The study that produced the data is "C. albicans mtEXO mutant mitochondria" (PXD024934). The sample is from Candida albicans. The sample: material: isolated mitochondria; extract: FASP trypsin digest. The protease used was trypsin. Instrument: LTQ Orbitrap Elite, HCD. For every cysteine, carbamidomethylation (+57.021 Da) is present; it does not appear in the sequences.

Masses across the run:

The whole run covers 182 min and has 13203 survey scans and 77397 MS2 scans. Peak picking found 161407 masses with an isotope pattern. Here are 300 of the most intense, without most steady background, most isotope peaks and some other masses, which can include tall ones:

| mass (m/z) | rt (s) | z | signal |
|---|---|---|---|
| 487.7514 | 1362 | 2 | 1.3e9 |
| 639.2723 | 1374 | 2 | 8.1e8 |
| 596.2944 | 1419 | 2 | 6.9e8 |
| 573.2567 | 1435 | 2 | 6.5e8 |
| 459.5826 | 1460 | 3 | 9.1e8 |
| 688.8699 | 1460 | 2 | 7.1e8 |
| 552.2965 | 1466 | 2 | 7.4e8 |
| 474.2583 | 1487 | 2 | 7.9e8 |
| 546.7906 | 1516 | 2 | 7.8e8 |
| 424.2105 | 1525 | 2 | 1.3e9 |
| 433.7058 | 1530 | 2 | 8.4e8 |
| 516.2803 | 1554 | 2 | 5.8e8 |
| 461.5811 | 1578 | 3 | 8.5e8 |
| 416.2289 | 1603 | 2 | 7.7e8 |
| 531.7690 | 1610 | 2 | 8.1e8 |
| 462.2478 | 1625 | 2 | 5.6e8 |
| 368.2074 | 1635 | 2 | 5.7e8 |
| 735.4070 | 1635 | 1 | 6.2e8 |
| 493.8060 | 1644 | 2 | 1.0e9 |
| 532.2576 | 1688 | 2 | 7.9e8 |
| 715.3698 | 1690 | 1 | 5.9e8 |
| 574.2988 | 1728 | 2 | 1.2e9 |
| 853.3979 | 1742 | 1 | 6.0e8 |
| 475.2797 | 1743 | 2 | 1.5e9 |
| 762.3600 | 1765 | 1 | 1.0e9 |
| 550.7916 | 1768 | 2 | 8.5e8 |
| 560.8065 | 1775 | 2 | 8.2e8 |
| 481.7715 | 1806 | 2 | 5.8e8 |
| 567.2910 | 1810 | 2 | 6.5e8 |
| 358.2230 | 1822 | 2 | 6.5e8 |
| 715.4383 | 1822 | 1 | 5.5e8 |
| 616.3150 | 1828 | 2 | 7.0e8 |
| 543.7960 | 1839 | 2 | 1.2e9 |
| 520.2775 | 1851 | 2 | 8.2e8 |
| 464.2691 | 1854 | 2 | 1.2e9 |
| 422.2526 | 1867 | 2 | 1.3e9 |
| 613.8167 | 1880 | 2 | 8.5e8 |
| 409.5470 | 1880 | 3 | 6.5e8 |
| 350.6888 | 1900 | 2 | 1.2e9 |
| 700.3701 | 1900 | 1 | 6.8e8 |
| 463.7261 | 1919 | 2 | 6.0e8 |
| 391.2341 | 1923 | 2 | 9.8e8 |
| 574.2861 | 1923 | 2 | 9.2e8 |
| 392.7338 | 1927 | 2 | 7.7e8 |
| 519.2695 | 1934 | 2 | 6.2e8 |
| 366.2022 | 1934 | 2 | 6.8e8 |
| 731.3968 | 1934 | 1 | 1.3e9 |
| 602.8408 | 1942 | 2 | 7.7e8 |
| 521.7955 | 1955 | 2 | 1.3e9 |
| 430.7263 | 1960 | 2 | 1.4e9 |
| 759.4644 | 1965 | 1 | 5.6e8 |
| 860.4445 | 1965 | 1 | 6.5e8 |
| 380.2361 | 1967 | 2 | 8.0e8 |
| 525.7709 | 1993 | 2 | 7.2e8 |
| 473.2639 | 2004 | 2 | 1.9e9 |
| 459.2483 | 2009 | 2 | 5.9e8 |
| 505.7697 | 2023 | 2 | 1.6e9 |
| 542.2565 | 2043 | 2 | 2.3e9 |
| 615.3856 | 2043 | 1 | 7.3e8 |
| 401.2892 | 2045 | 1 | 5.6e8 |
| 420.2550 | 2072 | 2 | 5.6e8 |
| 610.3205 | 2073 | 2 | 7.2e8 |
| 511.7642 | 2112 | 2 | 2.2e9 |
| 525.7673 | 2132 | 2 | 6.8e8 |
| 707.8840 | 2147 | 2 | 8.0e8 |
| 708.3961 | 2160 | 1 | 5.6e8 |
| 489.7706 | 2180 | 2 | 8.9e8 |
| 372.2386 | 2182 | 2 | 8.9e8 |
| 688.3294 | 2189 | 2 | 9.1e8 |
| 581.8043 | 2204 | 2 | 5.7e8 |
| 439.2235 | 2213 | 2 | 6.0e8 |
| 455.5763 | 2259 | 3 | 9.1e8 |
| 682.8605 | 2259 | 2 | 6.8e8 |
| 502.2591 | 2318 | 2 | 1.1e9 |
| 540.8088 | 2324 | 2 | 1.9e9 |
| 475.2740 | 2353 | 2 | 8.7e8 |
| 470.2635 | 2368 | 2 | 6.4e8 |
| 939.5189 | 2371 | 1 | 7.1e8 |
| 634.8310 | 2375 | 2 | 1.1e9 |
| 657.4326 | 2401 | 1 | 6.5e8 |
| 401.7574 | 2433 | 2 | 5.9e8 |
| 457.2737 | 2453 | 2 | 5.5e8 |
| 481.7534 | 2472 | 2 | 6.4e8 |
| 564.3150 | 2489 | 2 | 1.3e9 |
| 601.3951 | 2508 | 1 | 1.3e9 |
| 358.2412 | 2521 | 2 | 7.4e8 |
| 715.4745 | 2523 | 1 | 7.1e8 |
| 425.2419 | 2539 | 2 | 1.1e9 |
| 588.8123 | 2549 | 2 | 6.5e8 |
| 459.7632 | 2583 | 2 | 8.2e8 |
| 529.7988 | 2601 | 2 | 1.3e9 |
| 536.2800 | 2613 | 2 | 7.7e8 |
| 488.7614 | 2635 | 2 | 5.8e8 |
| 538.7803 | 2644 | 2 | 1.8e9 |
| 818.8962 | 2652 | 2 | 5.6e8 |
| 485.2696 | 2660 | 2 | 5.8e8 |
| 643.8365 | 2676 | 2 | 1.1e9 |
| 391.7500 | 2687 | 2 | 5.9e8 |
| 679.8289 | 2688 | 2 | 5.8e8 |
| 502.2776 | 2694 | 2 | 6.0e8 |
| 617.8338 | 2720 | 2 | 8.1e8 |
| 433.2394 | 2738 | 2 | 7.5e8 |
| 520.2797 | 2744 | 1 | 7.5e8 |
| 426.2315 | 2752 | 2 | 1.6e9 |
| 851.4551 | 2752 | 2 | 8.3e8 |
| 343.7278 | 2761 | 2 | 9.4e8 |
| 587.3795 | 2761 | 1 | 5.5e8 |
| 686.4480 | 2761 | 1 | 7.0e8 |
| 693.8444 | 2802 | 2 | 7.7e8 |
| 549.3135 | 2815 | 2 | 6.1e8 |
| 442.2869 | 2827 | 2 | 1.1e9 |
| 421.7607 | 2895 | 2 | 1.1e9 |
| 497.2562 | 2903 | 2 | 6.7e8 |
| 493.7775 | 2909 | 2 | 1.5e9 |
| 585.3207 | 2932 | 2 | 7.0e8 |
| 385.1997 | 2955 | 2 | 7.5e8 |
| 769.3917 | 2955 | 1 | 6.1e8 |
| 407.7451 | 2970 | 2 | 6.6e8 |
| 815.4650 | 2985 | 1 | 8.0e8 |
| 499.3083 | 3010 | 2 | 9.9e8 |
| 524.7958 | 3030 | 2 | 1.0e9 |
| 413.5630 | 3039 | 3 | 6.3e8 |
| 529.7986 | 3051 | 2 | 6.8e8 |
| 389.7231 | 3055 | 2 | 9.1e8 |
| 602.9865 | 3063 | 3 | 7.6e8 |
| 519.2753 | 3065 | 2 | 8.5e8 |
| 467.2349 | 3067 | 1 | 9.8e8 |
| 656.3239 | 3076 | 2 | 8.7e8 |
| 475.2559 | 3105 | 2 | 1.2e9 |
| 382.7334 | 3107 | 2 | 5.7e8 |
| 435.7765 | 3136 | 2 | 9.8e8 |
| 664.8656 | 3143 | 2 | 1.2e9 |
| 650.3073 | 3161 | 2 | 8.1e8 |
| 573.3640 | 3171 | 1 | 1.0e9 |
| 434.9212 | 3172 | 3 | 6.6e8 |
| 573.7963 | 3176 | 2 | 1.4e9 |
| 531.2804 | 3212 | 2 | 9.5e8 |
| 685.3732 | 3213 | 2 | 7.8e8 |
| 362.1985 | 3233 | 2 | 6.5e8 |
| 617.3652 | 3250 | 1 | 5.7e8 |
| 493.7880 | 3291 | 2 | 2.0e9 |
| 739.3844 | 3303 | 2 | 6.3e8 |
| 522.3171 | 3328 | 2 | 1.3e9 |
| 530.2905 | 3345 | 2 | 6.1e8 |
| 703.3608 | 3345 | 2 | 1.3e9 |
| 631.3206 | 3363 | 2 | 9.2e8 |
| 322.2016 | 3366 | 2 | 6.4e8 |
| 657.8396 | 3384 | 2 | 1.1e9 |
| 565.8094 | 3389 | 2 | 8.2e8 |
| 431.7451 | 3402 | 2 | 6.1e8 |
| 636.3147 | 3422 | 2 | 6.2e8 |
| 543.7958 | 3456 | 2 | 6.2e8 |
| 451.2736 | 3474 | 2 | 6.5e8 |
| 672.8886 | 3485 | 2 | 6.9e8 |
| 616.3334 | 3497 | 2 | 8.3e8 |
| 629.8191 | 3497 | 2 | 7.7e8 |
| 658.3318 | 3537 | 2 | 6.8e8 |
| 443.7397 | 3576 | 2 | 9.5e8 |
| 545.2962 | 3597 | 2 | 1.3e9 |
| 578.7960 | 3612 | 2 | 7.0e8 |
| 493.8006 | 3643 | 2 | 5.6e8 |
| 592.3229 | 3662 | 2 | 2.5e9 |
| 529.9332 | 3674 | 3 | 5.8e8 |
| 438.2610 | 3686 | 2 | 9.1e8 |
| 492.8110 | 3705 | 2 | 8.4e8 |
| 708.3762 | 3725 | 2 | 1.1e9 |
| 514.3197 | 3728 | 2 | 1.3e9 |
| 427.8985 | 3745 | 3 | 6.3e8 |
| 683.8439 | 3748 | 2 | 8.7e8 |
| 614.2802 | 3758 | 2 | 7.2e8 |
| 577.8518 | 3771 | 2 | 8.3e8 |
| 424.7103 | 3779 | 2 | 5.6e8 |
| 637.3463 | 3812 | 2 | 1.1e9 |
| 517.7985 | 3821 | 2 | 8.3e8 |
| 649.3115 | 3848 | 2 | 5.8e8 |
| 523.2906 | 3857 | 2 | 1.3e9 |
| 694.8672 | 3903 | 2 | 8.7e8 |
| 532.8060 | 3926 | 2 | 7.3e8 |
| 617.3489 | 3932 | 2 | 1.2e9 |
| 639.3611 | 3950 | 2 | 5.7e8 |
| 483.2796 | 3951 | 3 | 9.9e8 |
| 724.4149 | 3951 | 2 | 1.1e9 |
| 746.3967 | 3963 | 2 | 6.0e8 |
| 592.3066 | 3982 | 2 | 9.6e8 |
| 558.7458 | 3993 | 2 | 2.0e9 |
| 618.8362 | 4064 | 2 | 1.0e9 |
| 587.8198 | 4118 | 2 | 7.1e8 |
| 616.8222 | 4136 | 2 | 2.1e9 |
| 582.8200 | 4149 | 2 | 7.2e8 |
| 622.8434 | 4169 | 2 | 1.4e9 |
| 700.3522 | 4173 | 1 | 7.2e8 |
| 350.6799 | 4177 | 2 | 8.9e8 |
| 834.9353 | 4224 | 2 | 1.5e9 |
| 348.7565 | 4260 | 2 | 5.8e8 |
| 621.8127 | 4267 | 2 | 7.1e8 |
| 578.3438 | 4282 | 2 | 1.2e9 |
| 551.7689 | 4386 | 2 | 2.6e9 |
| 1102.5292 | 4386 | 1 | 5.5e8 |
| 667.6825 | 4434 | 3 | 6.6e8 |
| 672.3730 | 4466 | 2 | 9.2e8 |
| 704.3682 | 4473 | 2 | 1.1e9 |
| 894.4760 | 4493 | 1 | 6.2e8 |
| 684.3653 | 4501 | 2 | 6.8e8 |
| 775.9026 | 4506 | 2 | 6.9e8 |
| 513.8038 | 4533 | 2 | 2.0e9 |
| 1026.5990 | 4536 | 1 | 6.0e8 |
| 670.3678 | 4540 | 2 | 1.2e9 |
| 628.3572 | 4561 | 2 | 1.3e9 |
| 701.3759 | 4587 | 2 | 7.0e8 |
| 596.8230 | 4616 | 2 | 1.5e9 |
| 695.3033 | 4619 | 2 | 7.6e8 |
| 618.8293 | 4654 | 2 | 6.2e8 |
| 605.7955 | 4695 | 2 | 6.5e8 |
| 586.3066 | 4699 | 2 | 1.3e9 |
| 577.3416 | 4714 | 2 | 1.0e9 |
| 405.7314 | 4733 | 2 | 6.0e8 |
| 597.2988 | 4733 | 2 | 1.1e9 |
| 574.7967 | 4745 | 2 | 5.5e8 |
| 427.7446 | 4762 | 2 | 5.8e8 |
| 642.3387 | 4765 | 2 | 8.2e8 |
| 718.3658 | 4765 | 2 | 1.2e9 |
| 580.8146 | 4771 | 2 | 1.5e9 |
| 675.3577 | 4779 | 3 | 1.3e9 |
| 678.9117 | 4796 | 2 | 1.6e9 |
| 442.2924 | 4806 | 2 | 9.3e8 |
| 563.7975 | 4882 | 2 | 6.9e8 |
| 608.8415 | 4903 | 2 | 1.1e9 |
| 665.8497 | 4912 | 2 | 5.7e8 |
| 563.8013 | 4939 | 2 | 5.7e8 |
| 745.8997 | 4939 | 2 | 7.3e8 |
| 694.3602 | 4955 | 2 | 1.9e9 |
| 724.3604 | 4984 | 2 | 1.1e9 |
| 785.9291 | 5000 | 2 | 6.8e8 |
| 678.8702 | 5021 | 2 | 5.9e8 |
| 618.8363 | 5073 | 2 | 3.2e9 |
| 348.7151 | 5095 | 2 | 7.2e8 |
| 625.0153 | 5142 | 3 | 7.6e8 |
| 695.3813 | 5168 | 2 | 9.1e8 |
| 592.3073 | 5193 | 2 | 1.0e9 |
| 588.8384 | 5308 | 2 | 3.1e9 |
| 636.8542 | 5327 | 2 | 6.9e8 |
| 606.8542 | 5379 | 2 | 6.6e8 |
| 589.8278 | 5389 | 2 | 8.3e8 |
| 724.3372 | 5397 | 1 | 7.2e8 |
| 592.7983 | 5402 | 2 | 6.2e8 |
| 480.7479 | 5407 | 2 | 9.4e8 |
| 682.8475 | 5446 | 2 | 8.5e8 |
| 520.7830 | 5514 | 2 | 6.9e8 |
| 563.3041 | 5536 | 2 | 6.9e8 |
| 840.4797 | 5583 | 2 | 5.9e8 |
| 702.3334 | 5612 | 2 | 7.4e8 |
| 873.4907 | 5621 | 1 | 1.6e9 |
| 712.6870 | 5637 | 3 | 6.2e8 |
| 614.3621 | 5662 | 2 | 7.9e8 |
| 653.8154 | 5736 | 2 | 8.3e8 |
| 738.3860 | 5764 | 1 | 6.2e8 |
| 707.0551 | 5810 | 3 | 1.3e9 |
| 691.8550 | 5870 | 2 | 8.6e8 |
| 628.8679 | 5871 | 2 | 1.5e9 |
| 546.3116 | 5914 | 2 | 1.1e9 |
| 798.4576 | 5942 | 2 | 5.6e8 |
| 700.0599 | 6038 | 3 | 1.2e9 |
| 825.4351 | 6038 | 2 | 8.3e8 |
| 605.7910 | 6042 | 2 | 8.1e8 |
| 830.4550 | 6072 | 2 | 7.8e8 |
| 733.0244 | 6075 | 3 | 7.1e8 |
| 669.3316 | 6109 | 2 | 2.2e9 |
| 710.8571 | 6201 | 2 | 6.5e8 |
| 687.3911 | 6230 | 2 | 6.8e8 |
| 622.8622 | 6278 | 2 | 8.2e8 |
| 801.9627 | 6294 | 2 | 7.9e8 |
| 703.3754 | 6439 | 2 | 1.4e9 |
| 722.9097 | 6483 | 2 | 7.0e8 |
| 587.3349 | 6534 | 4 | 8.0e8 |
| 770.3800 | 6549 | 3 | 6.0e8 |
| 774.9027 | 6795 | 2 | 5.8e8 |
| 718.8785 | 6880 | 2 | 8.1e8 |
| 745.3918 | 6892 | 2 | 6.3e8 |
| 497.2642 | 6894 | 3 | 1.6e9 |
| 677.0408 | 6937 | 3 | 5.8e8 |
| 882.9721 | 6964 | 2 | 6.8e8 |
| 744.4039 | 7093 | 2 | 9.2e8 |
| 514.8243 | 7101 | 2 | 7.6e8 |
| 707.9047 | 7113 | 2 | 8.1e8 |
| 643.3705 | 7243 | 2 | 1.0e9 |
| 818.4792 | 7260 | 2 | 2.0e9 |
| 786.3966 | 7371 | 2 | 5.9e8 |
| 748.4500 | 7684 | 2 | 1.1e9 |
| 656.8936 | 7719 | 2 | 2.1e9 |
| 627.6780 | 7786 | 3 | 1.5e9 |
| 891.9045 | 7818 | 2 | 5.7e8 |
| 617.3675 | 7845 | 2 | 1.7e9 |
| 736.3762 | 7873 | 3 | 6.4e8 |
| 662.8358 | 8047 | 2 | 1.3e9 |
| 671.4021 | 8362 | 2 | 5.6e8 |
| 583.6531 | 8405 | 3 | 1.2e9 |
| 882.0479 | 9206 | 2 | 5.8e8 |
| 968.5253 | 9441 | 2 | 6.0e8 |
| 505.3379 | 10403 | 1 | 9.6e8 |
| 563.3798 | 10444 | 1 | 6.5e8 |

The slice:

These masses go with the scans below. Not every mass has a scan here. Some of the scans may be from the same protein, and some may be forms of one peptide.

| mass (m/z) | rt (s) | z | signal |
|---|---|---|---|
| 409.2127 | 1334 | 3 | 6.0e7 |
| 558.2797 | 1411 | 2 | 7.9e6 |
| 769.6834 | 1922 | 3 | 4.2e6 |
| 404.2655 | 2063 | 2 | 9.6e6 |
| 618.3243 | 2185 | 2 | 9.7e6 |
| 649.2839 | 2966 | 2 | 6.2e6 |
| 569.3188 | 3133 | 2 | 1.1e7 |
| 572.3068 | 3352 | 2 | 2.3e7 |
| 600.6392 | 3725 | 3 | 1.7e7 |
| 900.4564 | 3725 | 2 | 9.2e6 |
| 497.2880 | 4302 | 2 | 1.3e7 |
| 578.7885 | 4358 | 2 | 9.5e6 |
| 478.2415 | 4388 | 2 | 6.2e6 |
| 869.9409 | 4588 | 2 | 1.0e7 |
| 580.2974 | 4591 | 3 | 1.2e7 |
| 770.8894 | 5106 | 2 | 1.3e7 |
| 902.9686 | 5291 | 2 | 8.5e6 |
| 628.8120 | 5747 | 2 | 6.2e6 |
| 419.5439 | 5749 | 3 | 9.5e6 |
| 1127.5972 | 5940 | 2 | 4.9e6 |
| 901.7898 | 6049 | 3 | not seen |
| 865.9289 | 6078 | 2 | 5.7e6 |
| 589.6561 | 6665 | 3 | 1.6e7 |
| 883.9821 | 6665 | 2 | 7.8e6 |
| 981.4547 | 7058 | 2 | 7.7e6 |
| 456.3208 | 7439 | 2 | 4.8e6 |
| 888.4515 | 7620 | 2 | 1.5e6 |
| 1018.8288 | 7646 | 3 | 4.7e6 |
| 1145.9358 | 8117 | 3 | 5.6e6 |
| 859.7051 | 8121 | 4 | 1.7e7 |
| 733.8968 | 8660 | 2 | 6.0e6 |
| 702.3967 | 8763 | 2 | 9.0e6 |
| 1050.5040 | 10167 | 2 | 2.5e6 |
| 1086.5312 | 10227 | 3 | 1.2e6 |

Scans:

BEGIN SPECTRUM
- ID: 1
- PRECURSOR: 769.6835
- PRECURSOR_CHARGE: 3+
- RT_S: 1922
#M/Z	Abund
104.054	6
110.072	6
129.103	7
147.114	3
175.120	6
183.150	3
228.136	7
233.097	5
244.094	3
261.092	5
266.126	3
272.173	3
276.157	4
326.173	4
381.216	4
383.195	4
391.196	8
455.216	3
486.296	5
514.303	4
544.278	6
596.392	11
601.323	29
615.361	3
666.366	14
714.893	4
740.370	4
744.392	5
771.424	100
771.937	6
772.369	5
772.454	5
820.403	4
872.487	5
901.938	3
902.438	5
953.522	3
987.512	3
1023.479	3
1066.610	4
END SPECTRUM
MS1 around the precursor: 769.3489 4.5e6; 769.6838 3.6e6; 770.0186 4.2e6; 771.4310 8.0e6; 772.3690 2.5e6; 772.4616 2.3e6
Assignments: y1+ (175.12), y4+ (514.30), y6+ (744.39), y7+ (872.49), y8+ (987.51), y13++ (820.40), y14++ (901.94), y16++ (1023.48), b2+ (261.09), a2+ (233.10), imm M (104.05), imm H (110.07), y14++ M+1 (902.44)
Candidate: MENEYKEEEHDKETPLER isolated at M+1, highly likely, 90%
From: Phospholipid-transporting ATPase (DNF1, A0A1D8PJN3)

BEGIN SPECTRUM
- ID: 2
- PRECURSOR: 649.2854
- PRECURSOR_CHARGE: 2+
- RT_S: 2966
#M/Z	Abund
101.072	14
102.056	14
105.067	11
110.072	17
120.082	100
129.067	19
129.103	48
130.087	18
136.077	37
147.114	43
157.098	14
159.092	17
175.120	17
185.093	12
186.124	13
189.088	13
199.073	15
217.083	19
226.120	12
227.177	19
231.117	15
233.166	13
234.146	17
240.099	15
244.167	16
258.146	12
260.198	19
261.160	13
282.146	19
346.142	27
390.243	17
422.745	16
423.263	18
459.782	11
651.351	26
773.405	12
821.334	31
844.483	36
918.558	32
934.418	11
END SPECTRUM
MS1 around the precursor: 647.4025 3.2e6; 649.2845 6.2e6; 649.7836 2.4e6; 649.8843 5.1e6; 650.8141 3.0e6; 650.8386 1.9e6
Assignments: y1+ (147.11), y8+ (821.33), y9+ (934.42), b2+ (217.08), y1-H2O+ (129.10), y1-NH3+ (130.09), y2-NH3+ (258.15), b2-H2O+ (199.07), b3-H2O+ (346.14), a2+ (189.09), imm Q (101.07), imm F (120.08)
Candidate: DTFLGDSGDDQK, highly likely, 90%
From: Phospholipid-transporting ATPase (DNF1, A0A1D8PJN3)

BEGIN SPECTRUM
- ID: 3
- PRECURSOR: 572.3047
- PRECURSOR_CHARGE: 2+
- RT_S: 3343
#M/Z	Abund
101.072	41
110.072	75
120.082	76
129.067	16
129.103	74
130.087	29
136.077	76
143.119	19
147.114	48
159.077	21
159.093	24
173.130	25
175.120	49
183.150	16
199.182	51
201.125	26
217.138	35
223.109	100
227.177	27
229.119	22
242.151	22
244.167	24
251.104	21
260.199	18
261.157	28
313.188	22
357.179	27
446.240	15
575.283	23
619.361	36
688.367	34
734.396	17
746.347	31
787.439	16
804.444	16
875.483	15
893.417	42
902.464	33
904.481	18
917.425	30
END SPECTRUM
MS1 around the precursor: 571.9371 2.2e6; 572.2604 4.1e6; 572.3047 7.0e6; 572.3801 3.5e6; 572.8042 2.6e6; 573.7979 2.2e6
Assignments: y1+ (147.11), y2+ (261.16), y4+ (446.24), y5+ (575.28), y6+ (688.37), y7+ (787.44), y8+ (902.46), b2+ (129.07), b3+ (242.15), b4+ (357.18), y1-H2O+ (129.10), y1-NH3+ (130.09), a2+ (101.07)
Candidate: AGIDVIENANK, almost certain, 99%
From: Phospholipid-transporting ATPase (DNF1, A0A1D8PJN3)

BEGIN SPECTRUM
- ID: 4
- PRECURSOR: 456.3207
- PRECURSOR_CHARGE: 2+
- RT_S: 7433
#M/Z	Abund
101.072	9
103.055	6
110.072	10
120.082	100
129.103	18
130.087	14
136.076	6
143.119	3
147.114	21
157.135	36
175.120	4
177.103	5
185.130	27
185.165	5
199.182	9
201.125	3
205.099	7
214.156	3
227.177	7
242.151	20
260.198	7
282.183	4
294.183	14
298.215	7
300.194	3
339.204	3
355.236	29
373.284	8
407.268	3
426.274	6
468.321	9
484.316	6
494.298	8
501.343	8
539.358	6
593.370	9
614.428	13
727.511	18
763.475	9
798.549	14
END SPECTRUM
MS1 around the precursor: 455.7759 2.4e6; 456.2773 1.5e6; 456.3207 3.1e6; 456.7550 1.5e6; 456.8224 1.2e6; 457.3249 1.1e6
Assignments: y1+ (147.11), y2+ (260.20), y3+ (373.28), y4+ (501.34), y5+ (614.43), y6+ (727.51), y7+ (798.55), b2+ (185.13), b3+ (298.22), b5+ (539.36), y1-H2O+ (129.10), y1-NH3+ (130.09), y4-NH3+ (484.32), a2+ (157.14), int(LLQ) (355.24), int(ALLQ) (426.27), int(LLQL) (468.32), imm Q (101.07)
Candidate: LALLQLIK, almost certain, 99%
From: Exocyst complex protein EXO70 (EXO70, Q5AH25)
Probably mixed in: FGIVSLFK [z=2] - b2+ (205.10), y2+ (294.18), y3+ (407.27), y4+ (494.30), y5+ (593.37), y7+ (763.48)

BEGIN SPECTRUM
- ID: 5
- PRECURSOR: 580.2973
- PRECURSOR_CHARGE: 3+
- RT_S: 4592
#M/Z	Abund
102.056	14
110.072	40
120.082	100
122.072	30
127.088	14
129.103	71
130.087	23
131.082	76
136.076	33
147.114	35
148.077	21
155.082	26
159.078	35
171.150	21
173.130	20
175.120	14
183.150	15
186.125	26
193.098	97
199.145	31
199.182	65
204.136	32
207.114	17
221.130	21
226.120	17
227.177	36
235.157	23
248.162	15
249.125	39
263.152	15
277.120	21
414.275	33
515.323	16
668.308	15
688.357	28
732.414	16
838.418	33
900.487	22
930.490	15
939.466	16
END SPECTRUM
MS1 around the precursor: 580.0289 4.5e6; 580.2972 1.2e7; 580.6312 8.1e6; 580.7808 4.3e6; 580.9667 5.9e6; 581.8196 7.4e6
Assignments: y1+ (147.11), y2+ (204.14), y4+ (414.28), y5+ (515.32), b2+ (159.08), y1-H2O+ (129.10), y1-NH3+ (130.09), y2-H2O+ (186.13), a2+ (131.08), imm E (102.06), imm F (120.08)
Candidate: SAENKPSFSFETPIGK, highly likely, 90%
From: Tes1p (TES1, Q59MF1)

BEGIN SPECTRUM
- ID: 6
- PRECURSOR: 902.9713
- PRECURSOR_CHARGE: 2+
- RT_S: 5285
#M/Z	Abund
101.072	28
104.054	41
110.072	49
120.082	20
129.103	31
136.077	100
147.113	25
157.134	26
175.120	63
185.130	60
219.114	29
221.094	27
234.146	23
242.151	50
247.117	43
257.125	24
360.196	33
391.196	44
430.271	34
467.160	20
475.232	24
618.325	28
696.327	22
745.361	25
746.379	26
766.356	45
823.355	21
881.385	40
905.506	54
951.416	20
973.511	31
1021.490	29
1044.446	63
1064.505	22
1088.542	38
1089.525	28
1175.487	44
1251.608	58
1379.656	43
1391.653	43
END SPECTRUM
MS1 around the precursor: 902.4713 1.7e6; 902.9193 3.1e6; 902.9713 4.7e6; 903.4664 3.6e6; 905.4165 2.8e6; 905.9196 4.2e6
Assignments: y1+ (175.12), y3+ (391.20), y5+ (618.33), y6+ (746.38), y8+ (973.51), y9+ (1088.54), y10+ (1251.61), y11+ (1379.66), b2+ (185.13), y12-H2O++ (745.36), a2+ (157.13), imm Q (101.07), imm Y (136.08)
Candidate: LAIQQYDNLQNISER, almost certain, 99%
From: Type 2A phosphatase-associated protein 42 (TAP42, A0A1D8PLD8)

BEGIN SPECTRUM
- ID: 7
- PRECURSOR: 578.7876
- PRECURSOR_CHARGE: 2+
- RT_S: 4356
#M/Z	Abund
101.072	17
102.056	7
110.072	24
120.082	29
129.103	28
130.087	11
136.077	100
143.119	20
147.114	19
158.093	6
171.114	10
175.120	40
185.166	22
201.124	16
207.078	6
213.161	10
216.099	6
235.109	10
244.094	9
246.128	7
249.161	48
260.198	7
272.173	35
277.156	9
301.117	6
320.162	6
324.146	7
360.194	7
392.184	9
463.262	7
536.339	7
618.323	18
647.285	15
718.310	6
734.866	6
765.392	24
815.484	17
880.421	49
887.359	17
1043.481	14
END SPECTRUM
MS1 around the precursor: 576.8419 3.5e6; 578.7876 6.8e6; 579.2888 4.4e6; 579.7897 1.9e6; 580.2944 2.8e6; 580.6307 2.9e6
Assignments: y1+ (175.12), y5+ (618.32), y6+ (765.39), y7+ (880.42), y8+ (1043.48), b2+ (277.16), b3+ (392.18), y1-NH3+ (158.09), a2+ (249.16), int(SQ) (216.10), int(FS) (235.11), imm Q (101.07), imm E (102.06), imm F (120.08), imm Y (136.08)
Candidate: LYDFSQVER, almost certain, 99%
From: Faa2-3p (FAA2-3, A0A1D8PRJ9)

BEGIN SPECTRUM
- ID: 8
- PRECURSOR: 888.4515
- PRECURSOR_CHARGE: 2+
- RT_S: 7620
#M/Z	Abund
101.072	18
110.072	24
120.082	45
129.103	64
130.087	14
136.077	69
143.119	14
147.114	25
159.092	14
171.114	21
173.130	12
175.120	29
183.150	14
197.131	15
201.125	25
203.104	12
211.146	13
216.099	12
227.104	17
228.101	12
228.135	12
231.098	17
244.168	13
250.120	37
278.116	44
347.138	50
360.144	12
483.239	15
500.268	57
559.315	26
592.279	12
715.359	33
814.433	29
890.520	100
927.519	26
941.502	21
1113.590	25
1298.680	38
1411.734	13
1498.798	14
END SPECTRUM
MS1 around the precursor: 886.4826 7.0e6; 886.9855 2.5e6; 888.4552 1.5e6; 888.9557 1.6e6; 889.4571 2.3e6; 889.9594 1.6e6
Assignments: y1+ (175.12), y4+ (500.27), y6+ (715.36), y7+ (814.43), y8+ (927.52), y9+ (1113.59), y11+ (1298.68), y13+ (1498.80), b2+ (278.12), y4-NH3+ (483.24), b3-H2O+ (347.14), a2+ (250.12), int(IG-CO) (143.12), int(IG) (171.11), int(SI-CO) (173.13), int(SI) (201.13), int(SQ) (216.10), imm Q (101.07), imm Y (136.08), imm W (159.09)
Candidate: NYSIGQWLVSQPPMR, almost certain, 99%
From: Exocyst complex protein EXO70 (EXO70, Q5AH25)

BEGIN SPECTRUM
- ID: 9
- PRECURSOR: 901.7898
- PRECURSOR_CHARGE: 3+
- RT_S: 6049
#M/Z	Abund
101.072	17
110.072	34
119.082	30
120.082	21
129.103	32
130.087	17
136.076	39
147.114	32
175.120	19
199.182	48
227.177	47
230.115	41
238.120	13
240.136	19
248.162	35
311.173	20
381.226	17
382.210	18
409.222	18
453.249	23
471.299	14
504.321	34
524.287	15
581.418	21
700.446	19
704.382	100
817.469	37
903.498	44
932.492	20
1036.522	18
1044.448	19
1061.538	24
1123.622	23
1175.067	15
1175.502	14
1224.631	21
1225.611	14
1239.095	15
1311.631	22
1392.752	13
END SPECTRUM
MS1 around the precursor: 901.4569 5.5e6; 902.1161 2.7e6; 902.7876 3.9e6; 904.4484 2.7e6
Assignments: y1+ (147.11), y2+ (248.16), y6+ (704.38), y7+ (817.47), b2+ (227.18), b5+ (581.42), b10+ (1123.62), y1-H2O+ (129.10), y1-NH3+ (130.09), a2+ (199.18), imm Q (101.07)
Candidate: LLVVRPESNDTQDCEQIDDLITK isolated at M+2, highly likely, 90%
From: Phospholipid-transporting ATPase (DNF1, A0A1D8PJN3)

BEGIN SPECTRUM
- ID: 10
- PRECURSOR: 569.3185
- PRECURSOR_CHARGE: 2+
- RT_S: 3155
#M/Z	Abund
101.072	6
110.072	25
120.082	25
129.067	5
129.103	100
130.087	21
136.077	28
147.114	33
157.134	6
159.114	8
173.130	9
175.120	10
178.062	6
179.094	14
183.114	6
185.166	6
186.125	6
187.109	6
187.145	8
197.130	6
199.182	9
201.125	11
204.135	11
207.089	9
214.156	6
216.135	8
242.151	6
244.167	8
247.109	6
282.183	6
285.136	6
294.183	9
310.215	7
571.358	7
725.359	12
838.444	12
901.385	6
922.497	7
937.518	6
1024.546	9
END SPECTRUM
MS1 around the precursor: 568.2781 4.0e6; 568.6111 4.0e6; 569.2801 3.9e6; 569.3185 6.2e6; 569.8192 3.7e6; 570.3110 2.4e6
Assignments: y1+ (147.11), y2+ (204.14), y8+ (922.50), b2+ (216.14), y1-H2O+ (129.10), y1-NH3+ (130.09), y2-H2O+ (186.13), y2-NH3+ (187.11), imm F (120.08)
Candidate: SKELFESIGK, highly likely, 90%
From: Exocyst complex protein EXO70 (EXO70, Q5AH25)

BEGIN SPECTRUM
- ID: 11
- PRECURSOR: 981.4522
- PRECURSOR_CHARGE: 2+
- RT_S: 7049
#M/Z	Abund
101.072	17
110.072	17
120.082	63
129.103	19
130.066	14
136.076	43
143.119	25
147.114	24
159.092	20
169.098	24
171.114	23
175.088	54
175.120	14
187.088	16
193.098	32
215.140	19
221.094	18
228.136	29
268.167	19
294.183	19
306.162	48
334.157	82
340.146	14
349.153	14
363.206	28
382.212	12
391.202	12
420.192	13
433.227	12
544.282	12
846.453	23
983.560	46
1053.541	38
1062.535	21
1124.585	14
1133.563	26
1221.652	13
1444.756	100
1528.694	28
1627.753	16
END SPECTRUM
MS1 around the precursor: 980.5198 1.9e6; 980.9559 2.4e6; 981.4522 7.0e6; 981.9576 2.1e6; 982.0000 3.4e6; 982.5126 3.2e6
Assignments: y1+ (147.11), y2+ (294.18), y4+ (544.28), y9+ (1053.54), y10+ (1124.59), y13+ (1528.69), y14+ (1627.75), b2+ (334.16), b3+ (433.23), y1-H2O+ (129.10), y3-H2O+ (363.21), a2+ (306.16), int(AP) (169.10), int(NL) (228.14), int(NLY) (391.20), imm F (120.08), imm Y (136.08), imm W (159.09)
Candidate: FWVECDAPNANLYSFK isolated at M+1, highly likely, 90%
From: Phospholipid-transporting ATPase (DNF1, A0A1D8PJN3)

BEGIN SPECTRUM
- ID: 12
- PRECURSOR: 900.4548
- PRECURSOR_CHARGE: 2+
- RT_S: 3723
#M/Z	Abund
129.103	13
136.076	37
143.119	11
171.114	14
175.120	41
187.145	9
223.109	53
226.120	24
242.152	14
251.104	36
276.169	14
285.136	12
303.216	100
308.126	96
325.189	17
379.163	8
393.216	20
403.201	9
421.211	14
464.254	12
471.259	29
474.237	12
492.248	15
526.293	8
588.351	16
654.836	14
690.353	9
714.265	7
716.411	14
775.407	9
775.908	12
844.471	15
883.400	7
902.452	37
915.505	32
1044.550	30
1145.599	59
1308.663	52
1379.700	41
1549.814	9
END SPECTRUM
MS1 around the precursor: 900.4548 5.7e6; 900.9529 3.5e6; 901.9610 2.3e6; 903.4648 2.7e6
Assignments: y1+ (175.12), y2+ (303.22), y5+ (588.35), y6+ (716.41), y7+ (844.47), y8+ (915.51), y9+ (1044.55), y10+ (1145.60), y11+ (1308.66), y11++ (654.84), y12+ (1379.70), y12++ (690.35), y14+ (1549.81), y14++ (775.41), b2+ (251.10), b3+ (308.13), b4+ (421.21), b5+ (492.25), b4-H2O+ (403.20), b5-H2O+ (474.24), a2+ (223.11), a4+ (393.22), a5+ (464.25), int(GL-CO) (143.12), int(GL) (171.11), int(GLA) (242.15), imm Y (136.08), y14++ M+1 (775.91)
Candidate: SYGLAYTEAQQGLDKR, almost certain, 99%
From: Phospholipid-transporting ATPase (DNF1, A0A1D8PJN3)

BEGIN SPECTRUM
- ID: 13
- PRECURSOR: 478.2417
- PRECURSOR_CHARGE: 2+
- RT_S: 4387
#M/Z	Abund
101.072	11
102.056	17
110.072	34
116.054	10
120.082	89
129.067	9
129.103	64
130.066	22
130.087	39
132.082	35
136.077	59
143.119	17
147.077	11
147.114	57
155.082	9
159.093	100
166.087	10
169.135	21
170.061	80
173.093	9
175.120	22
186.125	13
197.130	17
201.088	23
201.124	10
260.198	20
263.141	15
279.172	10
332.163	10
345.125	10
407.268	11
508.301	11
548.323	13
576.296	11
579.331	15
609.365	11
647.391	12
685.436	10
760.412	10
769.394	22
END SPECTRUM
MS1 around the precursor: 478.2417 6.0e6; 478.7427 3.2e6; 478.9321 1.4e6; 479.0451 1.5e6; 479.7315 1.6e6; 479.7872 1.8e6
Assignments: y1+ (147.11), y2+ (260.20), y3+ (407.27), y5+ (609.37), y6+ (769.39), y1-H2O+ (129.10), y1-NH3+ (130.09), imm F (120.08), imm W (159.09)
Candidate: WCTTFIK, almost certain, 99%
From: Tes1p (TES1, Q59MF1)

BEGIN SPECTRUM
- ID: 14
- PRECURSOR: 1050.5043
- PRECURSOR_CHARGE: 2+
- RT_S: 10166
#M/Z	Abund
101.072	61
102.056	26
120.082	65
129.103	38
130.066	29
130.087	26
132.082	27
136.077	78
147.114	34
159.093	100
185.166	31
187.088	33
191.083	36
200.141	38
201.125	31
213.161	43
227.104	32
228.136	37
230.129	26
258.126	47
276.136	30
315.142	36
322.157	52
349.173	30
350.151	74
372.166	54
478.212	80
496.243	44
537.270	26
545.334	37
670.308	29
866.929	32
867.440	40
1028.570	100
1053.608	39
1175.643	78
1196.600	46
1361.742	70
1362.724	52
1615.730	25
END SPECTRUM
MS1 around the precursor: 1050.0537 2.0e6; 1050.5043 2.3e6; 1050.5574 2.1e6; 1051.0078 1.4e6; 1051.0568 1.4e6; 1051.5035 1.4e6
Assignments: y1+ (147.11), y3+ (349.17), y4+ (496.24), y14+ (1615.73), b2+ (258.13), b3+ (372.17), y1-H2O+ (129.10), y1-NH3+ (130.09), a2+ (230.13), imm Q (101.07), imm E (102.06), imm F (120.08), imm Y (136.08), imm W (159.09)
Candidate: AWNISDDLGQIEYVFSDK, highly likely, 90%
From: Phospholipid-transporting ATPase (DNF1, A0A1D8PJN3)
Probably mixed in: YWQFISVFPGESIGEIVK [z=2] - b2+ (350.15), b3+ (478.21), y5+ (545.33), y10+ (1028.57), y11+ (1175.64), y13+ (1361.74)

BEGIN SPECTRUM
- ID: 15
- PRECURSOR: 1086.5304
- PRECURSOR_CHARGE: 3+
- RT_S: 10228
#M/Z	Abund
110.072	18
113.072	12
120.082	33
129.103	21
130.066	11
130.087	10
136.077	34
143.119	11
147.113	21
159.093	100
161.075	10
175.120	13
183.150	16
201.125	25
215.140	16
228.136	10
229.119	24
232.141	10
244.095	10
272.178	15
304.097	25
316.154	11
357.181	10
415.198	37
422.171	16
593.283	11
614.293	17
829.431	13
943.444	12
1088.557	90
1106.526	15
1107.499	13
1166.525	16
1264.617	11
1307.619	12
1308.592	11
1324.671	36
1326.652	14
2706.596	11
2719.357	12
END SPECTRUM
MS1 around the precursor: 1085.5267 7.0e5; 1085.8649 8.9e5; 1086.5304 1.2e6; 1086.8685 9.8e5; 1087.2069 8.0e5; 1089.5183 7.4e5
Assignments: y1+ (147.11), y6+ (614.29), y9+ (943.44), y10+ (1106.53), y25++ (1307.62), b2+ (229.12), b3+ (415.20), y1-H2O+ (129.10), y1-NH3+ (130.09), a2+ (201.13), int(LSD) (316.15), imm H (110.07), imm Y (136.08), imm W (159.09)
Candidate: VEWILSDLACSSNSITSTALYDTLGHDASK isolated at M+3, about even, 60%; alternatively none of these, about even, 40%
From: Faa2-3p (FAA2-3, A0A1D8PRJ9), if the peptide is right

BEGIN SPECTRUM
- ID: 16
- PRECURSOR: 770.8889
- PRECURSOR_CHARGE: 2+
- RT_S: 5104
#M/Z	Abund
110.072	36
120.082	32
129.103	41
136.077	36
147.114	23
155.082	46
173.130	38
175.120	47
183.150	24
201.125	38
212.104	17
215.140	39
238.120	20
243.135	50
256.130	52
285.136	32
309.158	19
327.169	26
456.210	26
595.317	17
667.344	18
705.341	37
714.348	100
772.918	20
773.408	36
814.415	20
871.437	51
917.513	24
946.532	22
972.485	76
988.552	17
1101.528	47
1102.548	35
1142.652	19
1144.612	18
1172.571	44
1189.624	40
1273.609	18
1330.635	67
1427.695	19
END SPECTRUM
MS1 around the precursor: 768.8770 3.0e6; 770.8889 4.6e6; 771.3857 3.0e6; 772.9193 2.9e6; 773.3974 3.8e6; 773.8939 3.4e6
Assignments: y1+ (175.12), y5+ (667.34), y6+ (814.42), y7+ (871.44), y8+ (972.49), y9+ (1101.53), y10+ (1172.57), y11+ (1273.61), y12+ (1330.64), y13+ (1427.70), y13++ (714.35), y13-H2O++ (705.34), a2+ (183.15), int(PG) (155.08), int(EI-CO) (215.14), int(PGT-H2O) (238.12), int(EI) (243.14), int(PGT) (256.13), int(PGTA) (327.17), int(PGTAE) (456.21), imm F (120.08), imm Y (136.08)
Candidate: IPGTAETGFSEIYR, almost certain, 99%
From: Faa2-3p (FAA2-3, A0A1D8PRJ9)

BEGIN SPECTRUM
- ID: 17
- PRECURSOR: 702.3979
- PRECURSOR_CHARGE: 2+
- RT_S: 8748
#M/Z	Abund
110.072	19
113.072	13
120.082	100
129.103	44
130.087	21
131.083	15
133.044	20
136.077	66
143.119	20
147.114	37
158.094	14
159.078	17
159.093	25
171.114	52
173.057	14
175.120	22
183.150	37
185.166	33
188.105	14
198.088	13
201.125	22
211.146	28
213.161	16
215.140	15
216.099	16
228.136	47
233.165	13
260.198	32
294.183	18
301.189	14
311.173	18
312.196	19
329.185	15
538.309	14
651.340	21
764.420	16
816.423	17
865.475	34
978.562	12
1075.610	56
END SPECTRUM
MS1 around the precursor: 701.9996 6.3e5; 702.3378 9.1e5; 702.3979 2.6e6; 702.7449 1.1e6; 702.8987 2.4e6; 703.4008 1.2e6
Assignments: y1+ (147.11), y2+ (260.20), y5+ (651.34), y6+ (764.42), y7+ (865.48), y8+ (978.56), y9+ (1075.61), y9++ (538.31), b2+ (171.11), b3+ (228.14), b4+ (329.19), y1-H2O+ (129.10), y1-NH3+ (130.09), b4-H2O+ (311.17), a2+ (143.12), a4+ (301.19), int(GT-CO) (131.08), int(GT) (159.08), int(PL-CO) (183.15), int(GGT-H2O) (198.09), int(PL) (211.15), int(LT) (215.14), int(GGT) (216.10), int(TPL-H2O) (294.18), int(TPL) (312.20), imm F (120.08)
Candidate: LGGTPLTLFEDLK, almost certain, 99%
From: Faa2-3p (FAA2-3, A0A1D8PRJ9)

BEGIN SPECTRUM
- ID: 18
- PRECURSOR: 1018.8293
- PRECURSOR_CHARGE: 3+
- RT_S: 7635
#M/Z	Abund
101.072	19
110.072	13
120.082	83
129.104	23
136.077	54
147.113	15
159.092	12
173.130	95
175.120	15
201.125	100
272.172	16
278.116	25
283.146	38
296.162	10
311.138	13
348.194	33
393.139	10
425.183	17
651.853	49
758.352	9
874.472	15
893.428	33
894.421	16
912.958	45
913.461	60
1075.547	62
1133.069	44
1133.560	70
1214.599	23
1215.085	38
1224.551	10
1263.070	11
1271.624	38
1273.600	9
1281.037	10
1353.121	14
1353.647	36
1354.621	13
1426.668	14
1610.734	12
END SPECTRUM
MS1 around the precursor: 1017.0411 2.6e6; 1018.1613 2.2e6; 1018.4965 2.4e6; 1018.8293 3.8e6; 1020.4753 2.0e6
Assignments: y1+ (175.12), y2+ (272.17), y7+ (874.47), y11++ (651.85), y15++ (912.96), y18++ (1075.55), y19++ (1133.07), y20++ (1214.60), y21++ (1271.62), y22++ (1353.12), y23++ (1426.67), b2+ (201.13), b3+ (348.19), y21-NH3++ (1263.07), a2+ (173.13), int(YN) (278.12), int(FY-CO) (283.15), int(FY) (311.14), int(FYN) (425.18), imm Q (101.07), imm F (120.08), imm Y (136.08), y15++ M+1 (913.46)
Candidate: TVFYNYDLPDYMIDSQGRPITQYPR isolated at M+2, highly likely, 90%
From: Phospholipid-transporting ATPase (DNF1, A0A1D8PJN3)

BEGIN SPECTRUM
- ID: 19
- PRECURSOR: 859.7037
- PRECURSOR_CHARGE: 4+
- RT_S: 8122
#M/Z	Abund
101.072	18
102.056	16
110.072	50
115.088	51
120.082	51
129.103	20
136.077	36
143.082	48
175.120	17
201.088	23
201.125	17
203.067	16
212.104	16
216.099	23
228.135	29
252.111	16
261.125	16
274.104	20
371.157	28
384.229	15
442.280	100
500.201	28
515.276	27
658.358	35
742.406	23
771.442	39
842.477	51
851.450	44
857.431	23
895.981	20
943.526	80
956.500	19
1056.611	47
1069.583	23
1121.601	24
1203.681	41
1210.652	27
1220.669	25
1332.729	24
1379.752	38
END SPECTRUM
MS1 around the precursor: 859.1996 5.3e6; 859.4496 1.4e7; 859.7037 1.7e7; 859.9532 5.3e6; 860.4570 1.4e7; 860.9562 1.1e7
Assignments: y1+ (175.12), y4+ (515.28), y6+ (742.41), y7+ (857.43), y8+ (956.50), y9+ (1069.58), y12+ (1379.75), b2+ (143.08), b3-H2O+ (212.10), a2+ (115.09), int(ASD) (274.10), imm Q (101.07), imm E (102.06), imm H (110.07)
Candidate: AASDAELNNSPIHLLTGVHNPNVLVDQVGPWR isolated at M+2, highly likely, 85%; alternatively none of these, less likely, 15%
From: Phospholipid-transporting ATPase (DNF1, A0A1D8PJN3)

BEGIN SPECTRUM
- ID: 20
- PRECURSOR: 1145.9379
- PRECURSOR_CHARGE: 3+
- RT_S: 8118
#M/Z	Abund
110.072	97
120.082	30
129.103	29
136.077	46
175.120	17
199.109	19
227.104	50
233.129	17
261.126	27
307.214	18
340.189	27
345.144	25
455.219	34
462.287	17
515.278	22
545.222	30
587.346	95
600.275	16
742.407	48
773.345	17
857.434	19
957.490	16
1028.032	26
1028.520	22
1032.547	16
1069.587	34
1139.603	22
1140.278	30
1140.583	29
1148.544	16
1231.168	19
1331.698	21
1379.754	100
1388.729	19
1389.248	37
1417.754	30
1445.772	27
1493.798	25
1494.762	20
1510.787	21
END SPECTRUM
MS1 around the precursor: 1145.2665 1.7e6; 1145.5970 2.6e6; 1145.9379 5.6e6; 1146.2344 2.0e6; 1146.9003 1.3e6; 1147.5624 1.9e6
Assignments: y1+ (175.12), y4+ (515.28), y6+ (742.41), y7+ (857.43), y9+ (1069.59), y12+ (1379.75), y13+ (1493.80), y22++ (1231.17), y25++ (1389.25), y26++ (1445.77), b4+ (345.14), b6+ (545.22), b8+ (773.35), b20++ (1028.52), precursor-H2O+++ (1139.60), imm H (110.07)
Candidate: AASDAELN[Deamidated]NSPIHLLTGVHNPNVLVDQVGPWR isolated at M+1, about even, 45%; alternatively AASDAELNNSPIHLLTGVHNPNVLVDQVGPWR isolated at M+2, less likely, 30%; alternatively AASDAELNN[Deamidated]SPIHLLTGVHNPNVLVDQVGPWR isolated at M+1, less likely, 10%
From: Phospholipid-transporting ATPase (DNF1, A0A1D8PJN3)

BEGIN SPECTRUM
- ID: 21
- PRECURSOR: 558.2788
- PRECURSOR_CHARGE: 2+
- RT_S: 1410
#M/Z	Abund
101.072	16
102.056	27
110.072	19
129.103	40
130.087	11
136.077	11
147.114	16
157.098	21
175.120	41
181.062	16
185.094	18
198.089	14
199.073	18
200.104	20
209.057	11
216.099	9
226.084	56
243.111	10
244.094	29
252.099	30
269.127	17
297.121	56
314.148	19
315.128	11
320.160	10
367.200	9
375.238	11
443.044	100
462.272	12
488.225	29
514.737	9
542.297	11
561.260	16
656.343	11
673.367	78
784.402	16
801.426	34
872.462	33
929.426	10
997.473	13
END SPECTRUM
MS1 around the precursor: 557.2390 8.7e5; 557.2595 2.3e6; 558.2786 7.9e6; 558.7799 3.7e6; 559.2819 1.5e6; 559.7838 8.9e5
Assignments: y1+ (175.12), y3+ (375.24), y4+ (462.27), y6+ (673.37), y7+ (801.43), y8+ (872.46), b2+ (244.09), b3+ (315.13), y5-NH3+ (542.30), y6-NH3+ (656.34), y7-NH3+ (784.40), b2-H2O+ (226.08), b3-H2O+ (297.12), a1+ (102.06), a2+ (216.10), int(PS-CO) (157.10), int(PS) (185.09), int(AQ) (200.10), int(QN) (243.11), int(NAQ) (314.15), imm Q (101.07)
Candidate: ENAQNPSSIR, almost certain, 99%
From: Phospholipid-transporting ATPase (DNF1, A0A1D8PJN3)

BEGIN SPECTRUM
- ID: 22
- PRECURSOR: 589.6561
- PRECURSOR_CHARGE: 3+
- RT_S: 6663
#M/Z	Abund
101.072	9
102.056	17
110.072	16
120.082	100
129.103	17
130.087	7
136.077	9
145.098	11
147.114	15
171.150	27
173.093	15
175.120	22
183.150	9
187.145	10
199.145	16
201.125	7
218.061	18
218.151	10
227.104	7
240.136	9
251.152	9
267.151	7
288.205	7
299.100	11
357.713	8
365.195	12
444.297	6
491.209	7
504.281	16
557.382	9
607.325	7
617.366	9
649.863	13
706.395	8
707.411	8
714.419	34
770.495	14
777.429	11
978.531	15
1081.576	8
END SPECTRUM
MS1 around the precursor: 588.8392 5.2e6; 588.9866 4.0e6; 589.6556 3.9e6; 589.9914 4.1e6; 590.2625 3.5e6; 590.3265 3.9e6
Assignments: y1+ (175.12), y4+ (504.28), y5+ (617.37), y6+ (714.42), y6++ (357.71), b2+ (251.15), b3+ (365.20), b5+ (607.33), b6+ (706.40), b7+ (777.43), int(EP) (227.10), imm E (102.06), imm H (110.07), imm F (120.08)
Candidate: IHNIEVAFEPLTLDR, almost certain, 99%
From: Faa2-3p (FAA2-3, A0A1D8PRJ9)

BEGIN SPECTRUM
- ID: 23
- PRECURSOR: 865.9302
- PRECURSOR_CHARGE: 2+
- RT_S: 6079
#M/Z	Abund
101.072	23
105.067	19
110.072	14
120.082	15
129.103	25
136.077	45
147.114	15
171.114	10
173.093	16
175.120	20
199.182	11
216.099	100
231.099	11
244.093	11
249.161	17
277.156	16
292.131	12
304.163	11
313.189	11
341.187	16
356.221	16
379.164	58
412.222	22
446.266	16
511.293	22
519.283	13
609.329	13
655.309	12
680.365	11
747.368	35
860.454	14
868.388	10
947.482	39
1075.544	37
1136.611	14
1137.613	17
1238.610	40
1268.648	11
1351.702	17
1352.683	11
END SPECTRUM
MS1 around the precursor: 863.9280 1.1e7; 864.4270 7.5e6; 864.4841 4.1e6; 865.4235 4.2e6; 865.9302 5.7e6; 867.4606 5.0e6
Assignments: y1+ (175.12), y2+ (304.16), y7+ (747.37), y8+ (860.45), y9+ (947.48), y10+ (1075.54), y11+ (1238.61), y12+ (1351.70), b2+ (216.10), b3+ (379.16), b5+ (655.31), int(LG) (171.11), int(YL-CO) (249.16), int(YL) (277.16), int(QY) (292.13), imm Q (101.07), imm Y (136.08)
Candidate: SQYLYQSLGSLGEER isolated at M+1, almost certain, 99%
From: Exocyst complex protein EXO70 (EXO70, Q5AH25)

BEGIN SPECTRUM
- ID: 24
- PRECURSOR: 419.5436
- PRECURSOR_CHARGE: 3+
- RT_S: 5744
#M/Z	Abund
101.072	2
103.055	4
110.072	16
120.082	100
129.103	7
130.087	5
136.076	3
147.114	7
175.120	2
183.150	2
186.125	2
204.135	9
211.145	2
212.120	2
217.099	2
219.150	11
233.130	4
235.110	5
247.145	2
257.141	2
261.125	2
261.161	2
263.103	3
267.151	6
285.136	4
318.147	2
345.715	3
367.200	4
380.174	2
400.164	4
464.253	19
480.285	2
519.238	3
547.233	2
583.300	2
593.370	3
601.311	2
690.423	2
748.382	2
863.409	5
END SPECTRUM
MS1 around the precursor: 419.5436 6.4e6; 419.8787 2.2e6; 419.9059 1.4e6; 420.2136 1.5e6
Assignments: y1+ (147.11), y2+ (204.14), y3+ (367.20), y4+ (464.25), y5+ (601.31), y6+ (748.38), y7+ (863.41), b2+ (247.15), y1-H2O+ (129.10), y1-NH3+ (130.09), y2-H2O+ (186.13), a2+ (219.15), int(PY-CO) (233.13), int(FD-CO) (235.11), int(FH-CO) (257.14), int(PY) (261.13), int(FD) (263.10), int(FH) (285.14), int(PYG) (318.15), int(DFH) (400.16), int(FDFH) (547.23), imm H (110.07), imm F (120.08), imm Y (136.08)
Candidate: VFFDFHPYGK, almost certain, 99%
From: Phospholipid-transporting ATPase (DNF1, A0A1D8PJN3)

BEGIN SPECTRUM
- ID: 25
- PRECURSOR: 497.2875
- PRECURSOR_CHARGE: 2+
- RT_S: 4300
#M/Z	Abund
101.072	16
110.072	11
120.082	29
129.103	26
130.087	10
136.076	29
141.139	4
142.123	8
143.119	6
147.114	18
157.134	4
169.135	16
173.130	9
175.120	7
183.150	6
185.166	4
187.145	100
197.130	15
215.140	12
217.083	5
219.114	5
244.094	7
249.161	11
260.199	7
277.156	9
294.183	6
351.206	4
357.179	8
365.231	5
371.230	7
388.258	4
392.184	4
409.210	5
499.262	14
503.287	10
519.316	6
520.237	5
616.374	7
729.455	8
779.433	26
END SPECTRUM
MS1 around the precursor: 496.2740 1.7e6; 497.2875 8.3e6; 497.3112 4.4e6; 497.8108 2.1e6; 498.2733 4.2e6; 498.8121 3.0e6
Assignments: y1+ (147.11), y2+ (260.20), y3+ (388.26), y4+ (503.29), y5+ (616.37), y6+ (779.43), b2+ (215.14), y1-H2O+ (129.10), y1-NH3+ (130.09), y3-NH3+ (371.23), b2-H2O+ (197.13), a2+ (187.15), int(DQ) (244.09), int(IY-CO) (249.16), int(IY) (277.16), int(LDQ) (357.18), int(YLD) (392.18), imm Q (101.07), imm Y (136.08)
Candidate: TIYLDQLK, almost certain, 99%
From: Type 2A phosphatase-associated protein 42 (TAP42, A0A1D8PLD8)

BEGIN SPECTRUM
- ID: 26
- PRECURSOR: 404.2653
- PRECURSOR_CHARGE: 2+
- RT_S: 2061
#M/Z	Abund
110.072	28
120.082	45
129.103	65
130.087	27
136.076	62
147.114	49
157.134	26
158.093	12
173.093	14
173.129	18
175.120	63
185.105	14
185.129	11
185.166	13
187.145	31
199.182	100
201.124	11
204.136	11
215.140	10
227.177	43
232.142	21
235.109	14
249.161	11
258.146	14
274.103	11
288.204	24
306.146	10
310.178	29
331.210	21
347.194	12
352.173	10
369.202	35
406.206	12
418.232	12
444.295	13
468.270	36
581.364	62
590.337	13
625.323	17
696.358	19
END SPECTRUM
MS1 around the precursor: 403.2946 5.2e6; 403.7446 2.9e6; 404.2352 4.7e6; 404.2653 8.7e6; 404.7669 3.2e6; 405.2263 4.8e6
Assignments: y1+ (175.12), y2+ (232.14), y3+ (369.20), y4+ (468.27), b2+ (227.18), y1-NH3+ (158.09), y3-NH3+ (352.17), a2+ (199.18), imm H (110.07)
Candidate: LLLVHGR, almost certain, 99%
From: Phospholipid-transporting ATPase (DNF1, A0A1D8PJN3)

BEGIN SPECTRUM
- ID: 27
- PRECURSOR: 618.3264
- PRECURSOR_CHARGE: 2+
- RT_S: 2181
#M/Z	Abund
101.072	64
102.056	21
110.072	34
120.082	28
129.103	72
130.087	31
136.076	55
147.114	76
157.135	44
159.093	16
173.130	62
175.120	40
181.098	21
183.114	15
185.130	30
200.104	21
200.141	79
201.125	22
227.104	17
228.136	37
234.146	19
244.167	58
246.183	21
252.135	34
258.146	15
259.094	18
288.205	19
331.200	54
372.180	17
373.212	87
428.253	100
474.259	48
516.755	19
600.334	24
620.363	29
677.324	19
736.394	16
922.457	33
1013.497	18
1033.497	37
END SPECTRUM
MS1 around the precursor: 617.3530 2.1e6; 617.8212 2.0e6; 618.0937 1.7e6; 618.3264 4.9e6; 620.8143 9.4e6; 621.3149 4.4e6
Assignments: y1+ (147.11), y3+ (373.21), y4+ (474.26), y6+ (736.39), y8+ (922.46), b2+ (185.13), y1-H2O+ (129.10), y1-NH3+ (130.09), y2-H2O+ (258.15), y9-NH3+ (1033.50), y9-H2O++ (516.76), a2+ (157.14), imm Q (101.07), imm E (102.06), imm Y (136.08)
Candidate: LAQGEYVTPEK isolated at M+1, almost certain, 99%
From: Faa2-3p (FAA2-3, A0A1D8PRJ9)

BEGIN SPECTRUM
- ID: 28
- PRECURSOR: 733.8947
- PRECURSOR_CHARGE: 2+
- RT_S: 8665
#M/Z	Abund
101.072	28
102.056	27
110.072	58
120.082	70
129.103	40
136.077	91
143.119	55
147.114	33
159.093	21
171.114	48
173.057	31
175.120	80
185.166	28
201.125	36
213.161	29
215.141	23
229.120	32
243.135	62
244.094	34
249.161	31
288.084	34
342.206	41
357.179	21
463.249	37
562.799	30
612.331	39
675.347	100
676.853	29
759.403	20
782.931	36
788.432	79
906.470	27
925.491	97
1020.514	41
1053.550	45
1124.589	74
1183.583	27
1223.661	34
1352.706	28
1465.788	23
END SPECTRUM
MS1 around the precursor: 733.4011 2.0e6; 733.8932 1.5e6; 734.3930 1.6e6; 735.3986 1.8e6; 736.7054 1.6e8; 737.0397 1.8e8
Assignments: y1+ (175.12), y6+ (759.40), y7+ (906.47), y8+ (1020.51), y9+ (1183.58), b2+ (171.11), a2+ (143.12), int(LID) (342.21), int(ENL) (357.18), imm E (102.06), imm F (120.08), imm Y (136.08)
Candidate: GILYNFENLIDR, highly likely, 90%
From: Exocyst complex protein EXO70 (EXO70, Q5AH25)

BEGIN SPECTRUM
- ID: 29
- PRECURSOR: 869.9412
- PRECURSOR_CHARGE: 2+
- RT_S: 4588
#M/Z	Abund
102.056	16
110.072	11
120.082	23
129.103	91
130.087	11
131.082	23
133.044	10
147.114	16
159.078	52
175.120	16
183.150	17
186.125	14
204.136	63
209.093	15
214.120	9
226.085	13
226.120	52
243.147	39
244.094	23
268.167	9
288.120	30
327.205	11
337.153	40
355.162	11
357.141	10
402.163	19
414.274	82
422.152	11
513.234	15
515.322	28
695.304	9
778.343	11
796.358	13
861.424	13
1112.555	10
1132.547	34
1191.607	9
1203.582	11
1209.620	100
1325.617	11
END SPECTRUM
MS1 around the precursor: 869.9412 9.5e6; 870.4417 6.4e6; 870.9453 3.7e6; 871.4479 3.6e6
The same neutral mass as scan 5, in a different charge state and at about the same time. Shared peaks include scan 5's b2+, y1+, y2+, y4+ and y5+.
Assignments: y1+ (147.11), y2+ (204.14), y4+ (414.27), y5+ (515.32), y10+ (1112.56), y11+ (1209.62), b2+ (159.08), b3+ (288.12), b4+ (402.16), b8+ (861.42), b12+ (1325.62), y1-H2O+ (129.10), y1-NH3+ (130.09), y2-H2O+ (186.13), y11-H2O+ (1191.61), b5-NH3+ (513.23), a2+ (131.08), int(EN-H2O) (226.09), int(NK) (243.15), int(EN) (244.09), int(PIG) (268.17), int(PSFSFE) (695.30), imm E (102.06), imm F (120.08)
Candidate: SAENKPSFSFETPIGK, almost certain, 99%
From: Tes1p (TES1, Q59MF1)

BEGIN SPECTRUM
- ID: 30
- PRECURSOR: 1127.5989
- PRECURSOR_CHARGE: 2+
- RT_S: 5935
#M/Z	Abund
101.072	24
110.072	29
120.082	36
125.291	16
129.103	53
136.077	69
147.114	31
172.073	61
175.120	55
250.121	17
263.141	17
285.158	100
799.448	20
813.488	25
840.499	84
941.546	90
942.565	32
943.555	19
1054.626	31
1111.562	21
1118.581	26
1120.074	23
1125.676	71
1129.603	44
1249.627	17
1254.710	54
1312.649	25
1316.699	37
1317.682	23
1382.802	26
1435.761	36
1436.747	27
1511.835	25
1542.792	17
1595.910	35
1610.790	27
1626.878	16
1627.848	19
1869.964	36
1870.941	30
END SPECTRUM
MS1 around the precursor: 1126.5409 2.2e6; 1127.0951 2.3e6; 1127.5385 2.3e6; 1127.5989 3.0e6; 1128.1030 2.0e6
Assignments: y1+ (175.12), y7+ (840.50), y8+ (941.55), y9+ (1054.63), y10+ (1125.68), y11+ (1254.71), y12+ (1382.80), y13+ (1511.84), y14+ (1626.88), y16+ (1869.96), b2+ (172.07), b3+ (285.16), b12+ (1312.65), precursor-NH3++ (1118.58)
Candidate: GNLVNEDEKEAITPENVLLR isolated at M+1, almost certain, 99%
From: Phospholipid-transporting ATPase (DNF1, A0A1D8PJN3)

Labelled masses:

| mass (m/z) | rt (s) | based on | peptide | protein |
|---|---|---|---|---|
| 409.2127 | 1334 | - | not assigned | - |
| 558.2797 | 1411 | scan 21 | ENAQNPSSIR | DNF1 |
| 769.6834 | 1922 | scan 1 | MENEYKEEEHDKETPLER isolated at M+1 | DNF1 |
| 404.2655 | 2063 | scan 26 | LLLVHGR | DNF1 |
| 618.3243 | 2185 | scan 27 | LAQGEYVTPEK isolated at M+1 | FAA2-3 |
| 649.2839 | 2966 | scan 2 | DTFLGDSGDDQK | DNF1 |
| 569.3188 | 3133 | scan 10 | SKELFESIGK | EXO70 |
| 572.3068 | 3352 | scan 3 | AGIDVIENANK | DNF1 |
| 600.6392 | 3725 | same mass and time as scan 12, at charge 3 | SYGLAYTEAQQGLDKR | DNF1 |
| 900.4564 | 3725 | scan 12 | SYGLAYTEAQQGLDKR | DNF1 |
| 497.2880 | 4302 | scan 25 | TIYLDQLK | TAP42 |
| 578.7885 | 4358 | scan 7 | LYDFSQVER | FAA2-3 |
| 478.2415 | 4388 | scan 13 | WCTTFIK | TES1 |
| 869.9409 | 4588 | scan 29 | SAENKPSFSFETPIGK | TES1 |
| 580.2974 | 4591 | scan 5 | SAENKPSFSFETPIGK | TES1 |
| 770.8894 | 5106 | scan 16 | IPGTAETGFSEIYR | FAA2-3 |
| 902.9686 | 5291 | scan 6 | LAIQQYDNLQNISER | TAP42 |
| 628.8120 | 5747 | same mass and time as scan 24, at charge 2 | VFFDFHPYGK | DNF1 |
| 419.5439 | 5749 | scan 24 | VFFDFHPYGK | DNF1 |
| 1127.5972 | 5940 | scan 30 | GNLVNEDEKEAITPENVLLR isolated at M+1 | DNF1 |
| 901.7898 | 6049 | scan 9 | LLVVRPESNDTQDCEQIDDLITK isolated at M+2 | DNF1 |
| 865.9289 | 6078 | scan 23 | SQYLYQSLGSLGEER isolated at M+1 | EXO70 |
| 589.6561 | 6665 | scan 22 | IHNIEVAFEPLTLDR | FAA2-3 |
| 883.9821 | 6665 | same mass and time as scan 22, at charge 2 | IHNIEVAFEPLTLDR | FAA2-3 |
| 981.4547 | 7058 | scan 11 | FWVECDAPNANLYSFK isolated at M+1 | DNF1 |
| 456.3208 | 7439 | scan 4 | LALLQLIK | EXO70 |
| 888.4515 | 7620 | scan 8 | NYSIGQWLVSQPPMR | EXO70 |
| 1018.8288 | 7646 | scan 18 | TVFYNYDLPDYMIDSQGRPITQYPR isolated at M+2 | DNF1 |
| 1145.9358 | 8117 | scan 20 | AASDAELN[Deamidated]NSPIHLLTGVHNPNVLVDQVGPWR isolated at M+1 (uncertain) | DNF1 |
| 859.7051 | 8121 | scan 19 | AASDAELNNSPIHLLTGVHNPNVLVDQVGPWR isolated at M+2 | DNF1 |
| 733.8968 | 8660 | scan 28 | GILYNFENLIDR | EXO70 |
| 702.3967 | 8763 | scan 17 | LGGTPLTLFEDLK | FAA2-3 |
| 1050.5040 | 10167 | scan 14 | AWNISDDLGQIEYVFSDK | DNF1 |
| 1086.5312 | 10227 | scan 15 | VEWILSDLACSSNSITSTALYDTLGHDASK isolated at M+3 (uncertain) | FAA2-3, if the peptide is right |

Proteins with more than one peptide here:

- Scans 1, 2, 3, 9, 11, 12, 14, 18, 19, 20, 21, 24, 26 and 30: 13 peptides of Phospholipid-transporting ATPase (DNF1, A0A1D8PJN3). These scans cover residues 58-82, 155-186, 290-299, 378-393, 405-424, 499-508, 567-584, 604-630, 670-681, 922-944, 1091-1097 and 1374-1391 of its 1479 residues.
- Scans 4, 8, 10, 23 and 28: 5 peptides of Exocyst complex protein EXO70 (EXO70, Q5AH25). These scans cover residues 22-31, 127-138, 381-403 and 508-522 of its 667 residues.
- Scans 5, 13 and 29: 2 peptides of Tes1p (TES1, Q59MF1). These scans cover residues 132-147 and 253-259 of its 298 residues.
- Scans 6 and 25: 2 peptides of Type 2A phosphatase-associated protein 42 (TAP42, A0A1D8PLD8). These scans cover residues 12-26 and 198-205 of its 393 residues.
- Scans 7, 16, 17, 22 and 27: 5 peptides of Faa2-3p (FAA2-3, A0A1D8PRJ9). These scans cover residues 52-65, 274-282, 372-384, 599-609 and 695-709 of its 746 residues. Scan 15 may belong here too.